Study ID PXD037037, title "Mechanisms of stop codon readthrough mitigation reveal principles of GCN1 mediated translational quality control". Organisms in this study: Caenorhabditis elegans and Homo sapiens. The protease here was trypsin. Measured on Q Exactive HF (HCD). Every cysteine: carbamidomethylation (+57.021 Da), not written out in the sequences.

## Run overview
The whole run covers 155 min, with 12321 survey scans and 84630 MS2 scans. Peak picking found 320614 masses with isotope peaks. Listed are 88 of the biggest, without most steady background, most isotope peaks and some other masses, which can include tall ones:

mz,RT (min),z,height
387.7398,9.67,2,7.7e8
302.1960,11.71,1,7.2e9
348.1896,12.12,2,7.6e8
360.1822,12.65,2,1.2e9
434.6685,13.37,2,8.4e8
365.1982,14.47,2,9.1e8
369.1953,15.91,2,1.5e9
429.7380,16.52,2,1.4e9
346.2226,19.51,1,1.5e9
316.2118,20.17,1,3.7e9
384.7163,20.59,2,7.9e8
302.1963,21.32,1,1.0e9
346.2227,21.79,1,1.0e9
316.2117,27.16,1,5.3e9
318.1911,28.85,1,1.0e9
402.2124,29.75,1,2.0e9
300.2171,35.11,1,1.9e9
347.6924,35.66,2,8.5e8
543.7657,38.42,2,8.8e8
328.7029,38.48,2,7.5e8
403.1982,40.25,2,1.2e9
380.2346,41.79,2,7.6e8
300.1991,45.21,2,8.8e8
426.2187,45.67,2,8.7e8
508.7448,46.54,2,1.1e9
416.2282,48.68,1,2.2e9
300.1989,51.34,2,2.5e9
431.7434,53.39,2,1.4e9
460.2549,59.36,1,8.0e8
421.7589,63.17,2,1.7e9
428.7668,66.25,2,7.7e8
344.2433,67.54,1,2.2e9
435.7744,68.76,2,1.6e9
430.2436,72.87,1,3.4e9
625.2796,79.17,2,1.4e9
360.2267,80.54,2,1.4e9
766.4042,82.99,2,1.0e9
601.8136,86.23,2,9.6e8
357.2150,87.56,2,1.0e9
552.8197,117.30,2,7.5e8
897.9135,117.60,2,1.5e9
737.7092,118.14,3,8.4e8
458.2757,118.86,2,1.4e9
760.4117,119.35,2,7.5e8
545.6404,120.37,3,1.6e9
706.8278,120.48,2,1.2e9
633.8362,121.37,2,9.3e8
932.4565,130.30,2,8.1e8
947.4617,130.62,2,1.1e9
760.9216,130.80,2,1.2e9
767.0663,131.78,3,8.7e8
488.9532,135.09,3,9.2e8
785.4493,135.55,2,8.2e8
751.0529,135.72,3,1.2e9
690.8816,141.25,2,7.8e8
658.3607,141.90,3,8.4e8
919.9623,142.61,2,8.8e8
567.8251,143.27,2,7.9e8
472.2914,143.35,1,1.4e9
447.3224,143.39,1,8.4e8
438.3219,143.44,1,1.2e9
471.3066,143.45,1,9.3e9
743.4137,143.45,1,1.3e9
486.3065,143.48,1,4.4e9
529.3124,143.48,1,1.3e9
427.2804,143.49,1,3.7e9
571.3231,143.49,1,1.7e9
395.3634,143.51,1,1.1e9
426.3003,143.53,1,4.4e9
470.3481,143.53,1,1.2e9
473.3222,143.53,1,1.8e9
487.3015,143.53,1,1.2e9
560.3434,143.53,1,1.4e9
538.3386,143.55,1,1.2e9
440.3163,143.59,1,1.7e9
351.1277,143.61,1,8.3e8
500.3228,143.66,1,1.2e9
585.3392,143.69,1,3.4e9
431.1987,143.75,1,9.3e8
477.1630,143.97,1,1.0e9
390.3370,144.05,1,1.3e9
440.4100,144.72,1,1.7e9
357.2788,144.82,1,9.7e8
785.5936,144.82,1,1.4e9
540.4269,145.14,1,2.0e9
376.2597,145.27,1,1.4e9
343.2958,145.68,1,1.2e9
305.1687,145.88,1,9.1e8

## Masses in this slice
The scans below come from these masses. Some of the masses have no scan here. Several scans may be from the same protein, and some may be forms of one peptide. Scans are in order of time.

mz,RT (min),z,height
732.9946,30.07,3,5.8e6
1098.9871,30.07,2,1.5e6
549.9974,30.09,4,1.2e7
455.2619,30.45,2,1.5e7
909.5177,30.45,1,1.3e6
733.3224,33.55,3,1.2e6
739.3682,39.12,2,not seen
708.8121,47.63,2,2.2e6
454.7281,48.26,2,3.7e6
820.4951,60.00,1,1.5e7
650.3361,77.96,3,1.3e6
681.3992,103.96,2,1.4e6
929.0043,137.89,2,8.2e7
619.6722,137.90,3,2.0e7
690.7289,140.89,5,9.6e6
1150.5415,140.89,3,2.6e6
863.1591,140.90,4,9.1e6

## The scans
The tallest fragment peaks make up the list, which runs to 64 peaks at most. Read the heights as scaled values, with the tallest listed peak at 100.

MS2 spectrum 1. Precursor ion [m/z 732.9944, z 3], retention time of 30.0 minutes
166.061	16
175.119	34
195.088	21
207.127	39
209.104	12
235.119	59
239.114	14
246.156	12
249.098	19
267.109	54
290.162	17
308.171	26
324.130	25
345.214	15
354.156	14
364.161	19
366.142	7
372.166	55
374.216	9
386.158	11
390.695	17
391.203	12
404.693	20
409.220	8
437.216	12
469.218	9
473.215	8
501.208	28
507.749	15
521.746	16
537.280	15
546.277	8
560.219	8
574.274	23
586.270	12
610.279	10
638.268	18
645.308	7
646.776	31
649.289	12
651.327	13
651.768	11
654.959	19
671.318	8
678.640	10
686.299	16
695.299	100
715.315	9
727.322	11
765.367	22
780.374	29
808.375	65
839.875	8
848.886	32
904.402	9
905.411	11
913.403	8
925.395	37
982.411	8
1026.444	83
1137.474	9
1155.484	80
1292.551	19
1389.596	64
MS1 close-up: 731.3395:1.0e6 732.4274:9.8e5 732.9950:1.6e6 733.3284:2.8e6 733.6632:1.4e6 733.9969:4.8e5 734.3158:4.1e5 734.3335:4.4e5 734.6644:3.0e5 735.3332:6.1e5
Possible identities:
  YAHEHGIPHETCNNYQAR: 0.99
Protein: Cathepsin Z-1 (cpz-1, G5EGP8)
Fragment assignments:
166.061	16	none
175.119	34	y1
195.088	21	internal HG
207.127	39	none
209.104	12	internal AH
235.119	59	internal PH
239.114	14	internal HE-CO
246.156	12	y2
249.098	19	internal HE-H2O
267.109	54	internal HE
290.162	17	none
308.171	26	internal HGI
324.130	25	internal EHG
345.214	15	none
354.156	14	b3-H2O
364.161	19	internal PHE
366.142	7	none
372.166	55	b3
374.216	9	y3
386.158	11	none
390.695	17	none
391.203	12	none
404.693	20	b7^2
409.220	8	none
437.216	12	internal EHGI
469.218	9	none
473.215	8	a4
501.208	28	b4
507.749	15	none
521.746	16	b9^2
537.280	15	y4
546.277	8	none
560.219	8	none
574.274	23	none
586.270	12	b10^2
610.279	10	none
638.268	18	b5
645.308	7	none
646.776	31	y10^2
649.289	12	none
651.327	13	y5
651.768	11	none
654.959	19	y16^3
671.318	8	none
678.640	10	y17^3
686.299	16	y11-H2O^2
695.299	100	b6
715.315	9	none
727.322	11	prec-NH3^3
765.367	22	y6
780.374	29	a7
808.375	65	b7
839.875	8	y14-H2O^2
848.886	32	y14^2
904.402	9	y15-H2O^2
905.411	11	none
913.403	8	y15^2
925.395	37	y7
982.411	8	none
1026.444	83	y8
1137.474	9	y9-H2O
1155.484	80	y9
1292.551	19	y10
1389.596	64	y11

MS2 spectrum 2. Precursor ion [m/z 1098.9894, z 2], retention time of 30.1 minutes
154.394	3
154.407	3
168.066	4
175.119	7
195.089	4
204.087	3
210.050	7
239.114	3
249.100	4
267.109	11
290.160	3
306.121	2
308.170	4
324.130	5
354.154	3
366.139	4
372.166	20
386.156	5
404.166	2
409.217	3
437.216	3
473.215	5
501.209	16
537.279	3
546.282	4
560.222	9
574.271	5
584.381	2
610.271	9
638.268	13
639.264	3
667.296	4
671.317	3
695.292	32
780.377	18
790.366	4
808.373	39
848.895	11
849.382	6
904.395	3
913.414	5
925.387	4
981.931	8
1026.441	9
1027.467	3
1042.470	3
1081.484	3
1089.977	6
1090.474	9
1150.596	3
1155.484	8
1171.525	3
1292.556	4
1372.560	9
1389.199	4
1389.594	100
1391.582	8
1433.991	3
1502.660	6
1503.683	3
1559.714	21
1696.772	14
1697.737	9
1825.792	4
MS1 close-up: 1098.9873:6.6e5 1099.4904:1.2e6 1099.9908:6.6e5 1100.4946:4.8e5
Same neutral mass as scan 1, in a different charge state and at about the same time. Recurring here: scan 1's y4, y7, y8, y9, y10, y11, y14^2 and y15^2.
Possible identities:
  YAHEHGIPHETCNNYQAR: 0.99
Protein: Cathepsin Z-1 (cpz-1, G5EGP8)
Fragment assignments:
154.394	3	none
154.407	3	none
168.066	4	none
175.119	7	y1
195.089	4	internal HG
204.087	3	none
210.050	7	none
239.114	3	internal HE-CO
249.100	4	internal HE-H2O
267.109	11	internal HE
290.160	3	none
306.121	2	internal EHG-H2O
308.170	4	internal HGI
324.130	5	internal EHG
354.154	3	b3-H2O
366.139	4	none
372.166	20	b3
386.156	5	internal HEH-H2O
404.166	2	internal HEH
409.217	3	none
437.216	3	internal EHGI
473.215	5	a4
501.209	16	b4
537.279	3	y4
546.282	4	none
560.222	9	none
574.271	5	none
584.381	2	none
610.271	9	a5
638.268	13	b5
639.264	3	none
667.296	4	a6
671.317	3	none
695.292	32	b6
780.377	18	a7
790.366	4	b7-H2O
808.373	39	b7
848.895	11	y14^2
849.382	6	none
904.395	3	y15-H2O^2
913.414	5	y15^2
925.387	4	y7
981.931	8	y16^2
1026.441	9	y8
1027.467	3	none
1042.470	3	b9
1081.484	3	none
1089.977	6	prec-H2O^2
1090.474	9	prec-NH3^2
1150.596	3	none
1155.484	8	y9
1171.525	3	b10
1292.556	4	y10
1372.560	9	y11-NH3
1389.199	4	none
1389.594	100	y11
1391.582	8	none
1433.991	3	none
1502.660	6	y12
1503.683	3	none
1559.714	21	y13
1696.772	14	y14
1697.737	9	none
1825.792	4	y15

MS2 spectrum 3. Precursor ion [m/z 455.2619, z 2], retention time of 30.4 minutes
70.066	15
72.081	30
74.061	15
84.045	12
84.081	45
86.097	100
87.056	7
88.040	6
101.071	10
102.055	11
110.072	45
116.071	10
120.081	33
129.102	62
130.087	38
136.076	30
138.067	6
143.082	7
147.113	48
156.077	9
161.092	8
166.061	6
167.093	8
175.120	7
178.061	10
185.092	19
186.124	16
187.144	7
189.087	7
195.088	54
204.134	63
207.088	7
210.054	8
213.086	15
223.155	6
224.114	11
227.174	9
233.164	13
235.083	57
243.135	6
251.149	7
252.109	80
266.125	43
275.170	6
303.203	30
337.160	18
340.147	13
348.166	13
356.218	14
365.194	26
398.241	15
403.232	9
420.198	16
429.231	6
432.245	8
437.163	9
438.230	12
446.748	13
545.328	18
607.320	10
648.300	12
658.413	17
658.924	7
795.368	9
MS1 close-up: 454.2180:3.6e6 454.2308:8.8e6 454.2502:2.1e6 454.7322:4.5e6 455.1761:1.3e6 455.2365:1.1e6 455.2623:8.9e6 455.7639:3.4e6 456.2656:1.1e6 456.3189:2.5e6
Possible identities:
  NHIIEVGK: 0.99
Protein: Probable glycerol-3-phosphate dehydrogenase, mitochondrial (gpdh-3, P90795)
Fragment assignments:
70.066	15	none
72.081	30	immonium V
74.061	15	none
84.045	12	immonium E-H2O
84.081	45	immonium K-NH3
86.097	100	immonium L/I
87.056	7	a1
88.040	6	none
101.071	10	none
102.055	11	immonium E
110.072	45	immonium H
116.071	10	none
120.081	33	none
129.102	62	y1-H2O
130.087	38	y1-NH3
136.076	30	none
138.067	6	none
143.082	7	none
147.113	48	y1
156.077	9	none
161.092	8	none
166.061	6	none
167.093	8	none
175.120	7	none
178.061	10	none
185.092	19	none
186.124	16	y2-H2O
187.144	7	none
189.087	7	none
195.088	54	none
204.134	63	y2
207.088	7	none
210.054	8	none
213.086	15	none
223.155	6	internal HI-CO
224.114	11	a2
227.174	9	internal II
233.164	13	none
235.083	57	b2-NH3
243.135	6	internal IE
251.149	7	internal HI
252.109	80	b2
266.125	43	none
275.170	6	none
303.203	30	y3
337.160	18	none
340.147	13	none
348.166	13	b3-NH3
356.218	14	internal IIE
365.194	26	b3
398.241	15	y7^2
403.232	9	none
420.198	16	none
429.231	6	none
432.245	8	y4
437.163	9	none
438.230	12	none
446.748	13	prec-NH3^2
545.328	18	y5
607.320	10	b5
648.300	12	none
658.413	17	y6
658.924	7	none
795.368	9	none

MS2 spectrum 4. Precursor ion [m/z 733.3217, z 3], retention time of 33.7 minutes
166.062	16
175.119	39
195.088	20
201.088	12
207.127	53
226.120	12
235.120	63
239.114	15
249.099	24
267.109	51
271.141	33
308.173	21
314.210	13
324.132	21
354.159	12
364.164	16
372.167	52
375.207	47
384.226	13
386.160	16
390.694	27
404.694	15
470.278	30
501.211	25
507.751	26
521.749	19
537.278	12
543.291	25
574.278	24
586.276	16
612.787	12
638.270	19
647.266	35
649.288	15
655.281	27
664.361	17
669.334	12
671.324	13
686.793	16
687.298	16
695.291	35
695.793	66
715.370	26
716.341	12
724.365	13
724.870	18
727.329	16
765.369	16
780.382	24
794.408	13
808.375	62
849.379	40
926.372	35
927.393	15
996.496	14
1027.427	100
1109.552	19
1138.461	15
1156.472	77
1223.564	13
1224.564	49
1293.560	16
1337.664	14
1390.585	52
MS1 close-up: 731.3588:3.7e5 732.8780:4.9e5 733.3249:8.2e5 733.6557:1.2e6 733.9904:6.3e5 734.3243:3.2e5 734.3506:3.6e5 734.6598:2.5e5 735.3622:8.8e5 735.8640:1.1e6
Relative to scan 2, the neutral mass is about 0.98 Da heavier. Recurring here: that scan's b3, b4, b5, b6, b7, y1 and y4. Shifted by that mass, divided by the ion's charge: that scan's y7 to 926.372, y8 to 1027.427, y9 to 1156.472, y11 to 1390.585, y14^2 to 849.379.
Possible identities:
  YAHEHGIPHETCNN(+0.98)YQAR: 0.65
  YAHEHGIPHETCN(+0.98)NYQAR: 0.30
Localization is not certain.
Protein: Cathepsin Z-1 (cpz-1, G5EGP8)
Fragment assignments (first sequence):
166.062	16	none
175.119	39	y1
195.088	20	internal HG
201.088	12	none
207.127	53	internal PH-CO
226.120	12	none
235.120	63	internal PH
239.114	15	internal HE-CO
249.099	24	internal HE-H2O
267.109	51	internal HE
271.141	33	none
308.173	21	internal HGI
314.210	13	none
324.132	21	internal EHG
354.159	12	b3-H2O
364.164	16	internal PHE
372.167	52	b3
375.207	47	none
384.226	13	none
386.160	16	none
390.694	27	none
404.694	15	b7^2
470.278	30	none
501.211	25	b4
507.751	26	none
521.749	19	b9^2
537.278	12	y4
543.291	25	none
574.278	24	none
586.276	16	b10^2
612.787	12	none
638.270	19	b5
647.266	35	y10^2
649.288	15	none
655.281	27	none
664.361	17	none
669.334	12	none
671.324	13	none
686.793	16	y11-H2O^2
687.298	16	y11-H2O^2 isotope
695.291	35	b6
695.793	66	y11^2
715.370	26	none
716.341	12	none
724.365	13	none
724.870	18	none
727.329	16	none
765.369	16	none
780.382	24	a7
794.408	13	none
808.375	62	b7
849.379	40	y14^2
926.372	35	y7
927.393	15	none
996.496	14	none
1027.427	100	y8
1109.552	19	none
1138.461	15	y9-H2O
1156.472	77	y9
1223.564	13	none
1224.564	49	none
1293.560	16	none
1337.664	14	none
1390.585	52	y11

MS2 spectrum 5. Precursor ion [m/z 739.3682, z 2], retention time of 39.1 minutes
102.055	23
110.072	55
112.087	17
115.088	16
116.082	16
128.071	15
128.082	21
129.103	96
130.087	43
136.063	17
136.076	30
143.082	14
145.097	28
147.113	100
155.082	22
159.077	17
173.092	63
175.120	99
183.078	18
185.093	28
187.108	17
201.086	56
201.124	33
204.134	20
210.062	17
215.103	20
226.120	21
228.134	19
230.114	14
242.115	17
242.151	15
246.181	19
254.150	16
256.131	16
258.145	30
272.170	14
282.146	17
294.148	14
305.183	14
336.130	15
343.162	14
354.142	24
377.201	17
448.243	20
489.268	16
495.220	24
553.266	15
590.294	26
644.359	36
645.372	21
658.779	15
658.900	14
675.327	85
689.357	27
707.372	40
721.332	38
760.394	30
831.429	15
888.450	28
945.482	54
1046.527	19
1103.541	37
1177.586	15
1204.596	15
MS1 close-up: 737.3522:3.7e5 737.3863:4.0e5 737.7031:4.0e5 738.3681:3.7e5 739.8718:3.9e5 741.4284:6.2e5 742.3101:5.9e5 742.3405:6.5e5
Possible identities:
  TATTGTGGAAVASAADR: 0.99
Protein: Mps one binder kinase activator-like 2 (mob-2, G5ECT9)
Fragment assignments:
102.055	23	none
110.072	55	none
112.087	17	immonium R-NH3
115.088	16	none
116.082	16	none
128.071	15	none
128.082	21	none
129.103	96	none
130.087	43	none
136.063	17	none
136.076	30	none
143.082	14	none
145.097	28	a2
147.113	100	none
155.082	22	b2-H2O
159.077	17	none
173.092	63	b2
175.120	99	y1
183.078	18	none
185.093	28	none
187.108	17	none
201.086	56	none
201.124	33	none
204.134	20	none
210.062	17	none
215.103	20	none
226.120	21	none
228.134	19	none
230.114	14	internal ASA
242.115	17	none
242.151	15	internal AAV
246.181	19	none
254.150	16	none
256.131	16	b3-H2O
258.145	30	internal VAS
272.170	14	none
282.146	17	none
294.148	14	none
305.183	14	none
336.130	15	none
343.162	14	none
354.142	24	none
377.201	17	none
448.243	20	none
489.268	16	none
495.220	24	none
553.266	15	none
590.294	26	y6
644.359	36	none
645.372	21	none
658.779	15	none
658.900	14	none
675.327	85	none
689.357	27	y7
707.372	40	none
721.332	38	none
760.394	30	y8
831.429	15	y9
888.450	28	b11
945.482	54	y11
1046.527	19	b13
1103.541	37	y13
1177.586	15	none
1204.596	15	y14

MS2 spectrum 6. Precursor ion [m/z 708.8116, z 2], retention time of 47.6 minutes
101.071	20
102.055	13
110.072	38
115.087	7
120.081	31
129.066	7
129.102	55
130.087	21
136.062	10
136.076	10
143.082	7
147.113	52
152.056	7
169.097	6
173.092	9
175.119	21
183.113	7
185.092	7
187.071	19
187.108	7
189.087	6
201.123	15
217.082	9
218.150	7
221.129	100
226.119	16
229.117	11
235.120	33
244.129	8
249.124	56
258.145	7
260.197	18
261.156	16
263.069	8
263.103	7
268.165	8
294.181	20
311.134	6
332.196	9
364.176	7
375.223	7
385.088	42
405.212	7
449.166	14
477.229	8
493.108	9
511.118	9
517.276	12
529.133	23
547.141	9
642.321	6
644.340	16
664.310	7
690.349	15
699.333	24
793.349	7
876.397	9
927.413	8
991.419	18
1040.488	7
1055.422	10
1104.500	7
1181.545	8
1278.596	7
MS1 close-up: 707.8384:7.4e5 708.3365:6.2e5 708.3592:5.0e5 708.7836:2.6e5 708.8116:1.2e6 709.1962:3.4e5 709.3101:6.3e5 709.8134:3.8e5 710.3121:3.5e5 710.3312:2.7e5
Possible identities:
  TFIDM(+15.99)EM(+15.99)GQNAK: 0.99
Protein: Probable glycerol-3-phosphate dehydrogenase, mitochondrial (gpdh-3, P90795)
Fragment assignments:
101.071	20	immonium Q
102.055	13	immonium E
110.072	38	none
115.087	7	none
120.081	31	immonium F
129.066	7	none
129.102	55	y1-H2O
130.087	21	y1-NH3
136.062	10	none
136.076	10	none
143.082	7	none
147.113	52	y1
152.056	7	none
169.097	6	none
173.092	9	none
175.119	21	none
183.113	7	none
185.092	7	none
187.071	19	none
187.108	7	none
189.087	6	none
201.123	15	y2-NH3
217.082	9	none
218.150	7	y2
221.129	100	a2
226.119	16	none
229.117	11	none
235.120	33	none
244.129	8	none
249.124	56	b2
258.145	7	none
260.197	18	none
261.156	16	none
263.069	8	none
263.103	7	none
268.165	8	none
294.181	20	none
311.134	6	none
332.196	9	y3
364.176	7	none
375.223	7	none
385.088	42	none
405.212	7	none
449.166	14	none
477.229	8	b4
493.108	9	none
511.118	9	none
517.276	12	y5
529.133	23	none
547.141	9	none
642.321	6	none
644.340	16	none
664.310	7	y6
690.349	15	none
699.333	24	none
793.349	7	y7
876.397	9	none
927.413	8	none
991.419	18	y9-CH4SO
1040.488	7	none
1055.422	10	y9
1104.500	7	y10-CH4SO
1181.545	8	none
1278.596	7	none

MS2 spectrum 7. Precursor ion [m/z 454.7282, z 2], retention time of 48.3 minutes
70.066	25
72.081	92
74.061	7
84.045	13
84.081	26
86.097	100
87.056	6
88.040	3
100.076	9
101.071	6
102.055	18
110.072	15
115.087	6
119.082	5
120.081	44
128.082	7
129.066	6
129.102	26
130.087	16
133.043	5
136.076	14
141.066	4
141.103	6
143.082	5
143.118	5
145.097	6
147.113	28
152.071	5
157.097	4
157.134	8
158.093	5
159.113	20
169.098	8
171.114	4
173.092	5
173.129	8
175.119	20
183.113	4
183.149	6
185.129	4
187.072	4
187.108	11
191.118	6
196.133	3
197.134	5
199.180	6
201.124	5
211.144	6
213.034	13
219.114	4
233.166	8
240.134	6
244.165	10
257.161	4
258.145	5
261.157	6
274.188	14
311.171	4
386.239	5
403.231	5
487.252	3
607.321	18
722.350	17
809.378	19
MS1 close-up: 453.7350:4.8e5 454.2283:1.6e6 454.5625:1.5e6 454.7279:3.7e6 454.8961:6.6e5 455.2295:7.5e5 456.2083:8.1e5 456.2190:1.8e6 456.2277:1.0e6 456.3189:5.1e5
Possible identities:
  VSDGFEVR: 0.99
Protein: MIF-like protein mif-3 (mif-3, P90835)
Fragment assignments:
70.066	25	none
72.081	92	immonium V
74.061	7	none
84.045	13	immonium E-H2O
84.081	26	none
86.097	100	none
87.056	6	none
88.040	3	immonium D
100.076	9	none
101.071	6	none
102.055	18	immonium E
110.072	15	none
115.087	6	none
119.082	5	none
120.081	44	immonium F
128.082	7	none
129.066	6	none
129.102	26	none
130.087	16	none
133.043	5	none
136.076	14	none
141.066	4	none
141.103	6	none
143.082	5	none
143.118	5	none
145.097	6	none
147.113	28	none
152.071	5	none
157.097	4	none
157.134	8	none
158.093	5	y1-NH3
159.113	20	a2
169.098	8	b2-H2O
171.114	4	none
173.092	5	none
173.129	8	none
175.119	20	y1
183.113	4	none
183.149	6	none
185.129	4	none
187.072	4	none
187.108	11	b2
191.118	6	none
196.133	3	none
197.134	5	none
199.180	6	none
201.124	5	none
211.144	6	none
213.034	13	none
219.114	4	none
233.166	8	none
240.134	6	none
244.165	10	none
257.161	4	y2-NH3
258.145	5	none
261.157	6	none
274.188	14	y2
311.171	4	none
386.239	5	none
403.231	5	y3
487.252	3	none
607.321	18	y5
722.350	17	y6
809.378	19	y7

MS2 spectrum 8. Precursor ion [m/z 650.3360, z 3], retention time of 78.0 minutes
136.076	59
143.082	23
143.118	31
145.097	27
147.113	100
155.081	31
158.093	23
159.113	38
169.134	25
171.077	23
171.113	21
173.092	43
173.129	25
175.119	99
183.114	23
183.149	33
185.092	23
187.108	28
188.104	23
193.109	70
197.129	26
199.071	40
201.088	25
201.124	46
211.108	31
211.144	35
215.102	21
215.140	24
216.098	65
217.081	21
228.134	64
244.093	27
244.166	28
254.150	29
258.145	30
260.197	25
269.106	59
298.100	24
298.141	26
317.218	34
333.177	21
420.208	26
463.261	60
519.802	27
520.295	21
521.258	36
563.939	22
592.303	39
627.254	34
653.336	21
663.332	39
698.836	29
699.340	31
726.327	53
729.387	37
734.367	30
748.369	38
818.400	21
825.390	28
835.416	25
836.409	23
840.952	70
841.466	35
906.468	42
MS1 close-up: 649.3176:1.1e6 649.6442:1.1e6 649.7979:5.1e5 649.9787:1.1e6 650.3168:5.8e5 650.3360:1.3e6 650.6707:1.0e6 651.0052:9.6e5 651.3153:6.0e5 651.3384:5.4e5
Possible identities:
  HMAEETVDRVVEVHGLK: 0.90
Protein: Probable glycerol-3-phosphate dehydrogenase, mitochondrial (gpdh-3, P90795)
Fragment assignments:
136.076	59	none
143.082	23	none
143.118	31	none
145.097	27	none
147.113	100	y1
155.081	31	none
158.093	23	none
159.113	38	y3^2
169.134	25	none
171.077	23	none
171.113	21	none
173.092	43	none
173.129	25	none
175.119	99	none
183.114	23	none
183.149	33	none
185.092	23	none
187.108	28	none
188.104	23	none
193.109	70	none
197.129	26	none
199.071	40	none
201.088	25	none
201.124	46	none
211.108	31	none
211.144	35	none
215.102	21	none
215.140	24	none
216.098	65	none
217.081	21	none
228.134	64	none
244.093	27	none
244.166	28	none
254.150	29	none
258.145	30	none
260.197	25	y2
269.106	59	b2
298.100	24	none
298.141	26	none
317.218	34	y3
333.177	21	none
420.208	26	none
463.261	60	none
519.802	27	none
520.295	21	none
521.258	36	none
563.939	22	none
592.303	39	none
627.254	34	none
653.336	21	none
663.332	39	none
698.836	29	b12^2
699.340	31	b12^2 isotope
726.327	53	none
729.387	37	none
734.367	30	none
748.369	38	b13^2
818.400	21	none
825.390	28	none
835.416	25	none
836.409	23	b15-H2O^2
840.952	70	y15^2
841.466	35	none
906.468	42	y16^2
Further peaks fit a co-eluting peptide: CHDTLVVDTATAAATSGEK [z=3] - 333.177 y3 | 420.208 y4 | 521.258 y5 | 627.254 b5 | 663.332 y7 | 726.327 b6 | 734.367 y8 | 825.390 b7 | 835.416 y9

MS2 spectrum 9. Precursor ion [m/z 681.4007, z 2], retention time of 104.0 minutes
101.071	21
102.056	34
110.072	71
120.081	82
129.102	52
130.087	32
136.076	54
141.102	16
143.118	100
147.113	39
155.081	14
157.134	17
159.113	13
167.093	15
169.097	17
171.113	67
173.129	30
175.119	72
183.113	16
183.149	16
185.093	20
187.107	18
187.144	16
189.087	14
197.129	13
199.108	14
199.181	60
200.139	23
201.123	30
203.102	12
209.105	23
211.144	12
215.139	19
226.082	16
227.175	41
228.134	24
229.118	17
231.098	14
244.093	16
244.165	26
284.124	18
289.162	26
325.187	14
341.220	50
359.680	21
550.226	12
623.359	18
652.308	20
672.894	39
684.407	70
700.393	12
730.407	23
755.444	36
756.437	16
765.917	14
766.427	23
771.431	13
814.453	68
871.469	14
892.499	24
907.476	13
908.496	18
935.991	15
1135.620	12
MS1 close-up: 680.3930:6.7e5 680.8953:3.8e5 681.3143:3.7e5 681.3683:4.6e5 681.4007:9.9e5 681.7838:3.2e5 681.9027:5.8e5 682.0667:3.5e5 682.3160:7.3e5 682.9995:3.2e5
Possible identities:
  LINLH(+15.99)APAEVLR: 0.70
Protein: Small ribosomal subunit protein uS10 (rps-20, Q8WQA8), if the peptide is right
Fragment assignments:
101.071	21	none
102.056	34	immonium E
110.072	71	immonium H
120.081	82	none
129.102	52	none
130.087	32	none
136.076	54	none
141.102	16	none
143.118	100	none
147.113	39	none
155.081	14	none
157.134	17	none
159.113	13	none
167.093	15	none
169.097	17	none
171.113	67	none
173.129	30	none
175.119	72	y1
183.113	16	none
183.149	16	none
185.093	20	none
187.107	18	none
187.144	16	none
189.087	14	none
197.129	13	none
199.108	14	none
199.181	60	a2
200.139	23	none
201.123	30	none
203.102	12	none
209.105	23	none
211.144	12	none
215.139	19	none
226.082	16	none
227.175	41	b2
228.134	24	none
229.118	17	none
231.098	14	none
244.093	16	none
244.165	26	none
284.124	18	none
289.162	26	none
325.187	14	none
341.220	50	b3
359.680	21	none
550.226	12	none
623.359	18	none
652.308	20	none
672.894	39	prec-NH3^2
684.407	70	y6
700.393	12	none
730.407	23	none
755.444	36	y7
756.437	16	none
765.917	14	none
766.427	23	none
771.431	13	none
814.453	68	none
871.469	14	none
892.499	24	none
907.476	13	none
908.496	18	y8
935.991	15	none
1135.620	12	y10

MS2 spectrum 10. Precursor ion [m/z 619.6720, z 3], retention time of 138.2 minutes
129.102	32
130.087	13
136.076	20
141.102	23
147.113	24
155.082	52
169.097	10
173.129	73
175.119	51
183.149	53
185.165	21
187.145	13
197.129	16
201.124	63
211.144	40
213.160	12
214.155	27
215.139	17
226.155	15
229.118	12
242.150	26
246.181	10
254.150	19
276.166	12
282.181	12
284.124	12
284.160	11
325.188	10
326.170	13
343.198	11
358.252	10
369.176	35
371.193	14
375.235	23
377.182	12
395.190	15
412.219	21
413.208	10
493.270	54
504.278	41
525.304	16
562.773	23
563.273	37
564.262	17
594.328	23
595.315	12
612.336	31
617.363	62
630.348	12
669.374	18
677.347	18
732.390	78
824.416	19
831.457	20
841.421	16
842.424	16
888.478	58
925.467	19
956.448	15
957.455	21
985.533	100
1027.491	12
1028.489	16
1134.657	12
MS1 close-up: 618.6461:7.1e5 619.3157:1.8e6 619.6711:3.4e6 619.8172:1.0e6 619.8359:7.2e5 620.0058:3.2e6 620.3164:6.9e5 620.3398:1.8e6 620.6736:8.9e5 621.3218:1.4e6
Possible identities:
  QITSISIEPGVDIEVTR: 0.99
Protein: Small ribosomal subunit protein uS10 (rps-20, Q8WQA8)
Fragment assignments:
129.102	32	none
130.087	13	none
136.076	20	none
141.102	23	none
147.113	24	none
155.082	52	internal PG
169.097	10	none
173.129	73	internal SI-CO
175.119	51	y1
183.149	53	none
185.165	21	none
187.145	13	internal IT-CO
197.129	16	internal IT-H2O
201.124	63	internal SI
211.144	40	none
213.160	12	none
214.155	27	a2
215.139	17	internal IT
226.155	15	none
229.118	12	internal DI
242.150	26	b2
246.181	10	none
254.150	19	internal PGV
276.166	12	y2
282.181	12	none
284.124	12	internal EPG
284.160	11	none
325.188	10	b3-H2O
326.170	13	b3-NH3
343.198	11	b3
358.252	10	none
369.176	35	internal PGVD
371.193	14	none
375.235	23	y3
377.182	12	none
395.190	15	none
412.219	21	b4-H2O
413.208	10	b4-NH3
493.270	54	y9^2
504.278	41	y4
525.304	16	b5-H2O
562.773	23	none
563.273	37	none
564.262	17	none
594.328	23	none
595.315	12	none
612.336	31	b6-H2O
617.363	62	y5
630.348	12	b6
669.374	18	none
677.347	18	none
732.390	78	y6
824.416	19	none
831.457	20	y7
841.421	16	none
842.424	16	none
888.478	58	y8
925.467	19	none
956.448	15	none
957.455	21	none
985.533	100	y9
1027.491	12	none
1028.489	16	none
1134.657	12	none

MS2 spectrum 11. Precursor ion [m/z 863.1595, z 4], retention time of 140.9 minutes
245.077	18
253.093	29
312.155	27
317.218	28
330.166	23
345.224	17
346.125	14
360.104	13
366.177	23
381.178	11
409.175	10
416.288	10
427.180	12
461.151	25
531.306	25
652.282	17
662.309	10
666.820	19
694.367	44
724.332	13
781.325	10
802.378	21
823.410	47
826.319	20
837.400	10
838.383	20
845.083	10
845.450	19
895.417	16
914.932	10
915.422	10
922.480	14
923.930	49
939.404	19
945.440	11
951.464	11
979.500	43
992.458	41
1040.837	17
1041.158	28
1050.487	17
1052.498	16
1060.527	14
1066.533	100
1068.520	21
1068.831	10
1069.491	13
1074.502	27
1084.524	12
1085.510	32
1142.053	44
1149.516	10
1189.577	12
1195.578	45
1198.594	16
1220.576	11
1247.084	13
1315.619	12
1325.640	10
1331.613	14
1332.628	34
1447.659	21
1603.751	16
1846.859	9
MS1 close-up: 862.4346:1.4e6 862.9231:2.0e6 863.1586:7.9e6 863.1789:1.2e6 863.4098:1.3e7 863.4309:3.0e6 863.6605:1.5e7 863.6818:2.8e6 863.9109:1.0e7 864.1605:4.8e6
Possible identities:
  EVTDEDIDHIISVHGWGVDHESGVEYWIGR: 0.99
Protein: Cathepsin Z-1 (cpz-1, G5EGP8)
Fragment assignments:
245.077	18	internal DE
253.093	29	internal DH
312.155	27	b3-H2O
317.218	28	none
330.166	23	b3
345.224	17	y3
346.125	14	internal TDE
360.104	13	internal DED
366.177	23	internal IDH
381.178	11	none
409.175	10	none
416.288	10	none
427.180	12	b4-H2O
461.151	25	internal TDED
531.306	25	y4
652.282	17	none
662.309	10	none
666.820	19	y11^2
694.367	44	y5
724.332	13	y12^2
781.325	10	none
802.378	21	b14^2
823.410	47	y6
826.319	20	none
837.400	10	none
838.383	20	none
845.083	10	y22^3
845.450	19	none
895.417	16	y15^2
914.932	10	b16-H2O^2
915.422	10	y16-NH3^2
922.480	14	y7
923.930	49	b16^2
939.404	19	none
945.440	11	none
951.464	11	none
979.500	43	y8
992.458	41	y17^2
1040.837	17	none
1041.158	28	none
1050.487	17	b19-H2O^2
1052.498	16	none
1060.527	14	none
1066.533	100	y9
1068.520	21	none
1068.831	10	none
1069.491	13	none
1074.502	27	y28^3
1084.524	12	none
1085.510	32	y19^2
1142.053	44	y20^2
1149.516	10	b10-H2O
1189.577	12	y21-H2O^2
1195.578	45	y10
1198.594	16	y21^2
1220.576	11	none
1247.084	13	none
1315.619	12	y11-NH3
1325.640	10	none
1331.613	14	none
1332.628	34	y11
1447.659	21	y12
1603.751	16	b14
1846.859	9	b16

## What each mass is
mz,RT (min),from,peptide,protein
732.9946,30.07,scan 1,YAHEHGIPHETCNNYQAR,cpz-1
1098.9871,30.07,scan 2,YAHEHGIPHETCNNYQAR,cpz-1
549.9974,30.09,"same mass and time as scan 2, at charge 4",YAHEHGIPHETCNNYQAR,cpz-1
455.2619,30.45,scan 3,NHIIEVGK,gpdh-3
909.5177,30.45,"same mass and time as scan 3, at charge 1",NHIIEVGK,gpdh-3
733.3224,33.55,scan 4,YAHEHGIPHETCNN(+0.98)YQAR (site uncertain),cpz-1
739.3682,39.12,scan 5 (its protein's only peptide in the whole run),TATTGTGGAAVASAADR,mob-2 (rests on one peptide)
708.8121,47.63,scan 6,TFIDM(+15.99)EM(+15.99)GQNAK,gpdh-3
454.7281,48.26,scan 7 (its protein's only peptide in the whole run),VSDGFEVR,mif-3 (rests on one peptide)
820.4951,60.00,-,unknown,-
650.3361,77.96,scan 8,HMAEETVDRVVEVHGLK,gpdh-3
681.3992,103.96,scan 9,LINLH(+15.99)APAEVLR (uncertain),"rps-20, if the peptide is right"
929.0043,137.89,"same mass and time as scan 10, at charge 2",QITSISIEPGVDIEVTR,rps-20
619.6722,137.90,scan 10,QITSISIEPGVDIEVTR,rps-20
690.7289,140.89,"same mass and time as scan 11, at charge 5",EVTDEDIDHIISVHGWGVDHESGVEYWIGR,cpz-1
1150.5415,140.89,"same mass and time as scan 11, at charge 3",EVTDEDIDHIISVHGWGVDHESGVEYWIGR,cpz-1
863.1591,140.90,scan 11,EVTDEDIDHIISVHGWGVDHESGVEYWIGR,cpz-1

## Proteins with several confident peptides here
- Scans 1, 2, 4 and 11: 2 peptides of Cathepsin Z-1 (cpz-1, G5EGP8). These scans cover residues 147-164 and 235-264 of its 306 residues.
- Scans 3, 6 and 8: 3 peptides of Probable glycerol-3-phosphate dehydrogenase, mitochondrial (gpdh-3, P90795). These scans cover residues 420-427, 443-459 and 599-610 of its 722 residues.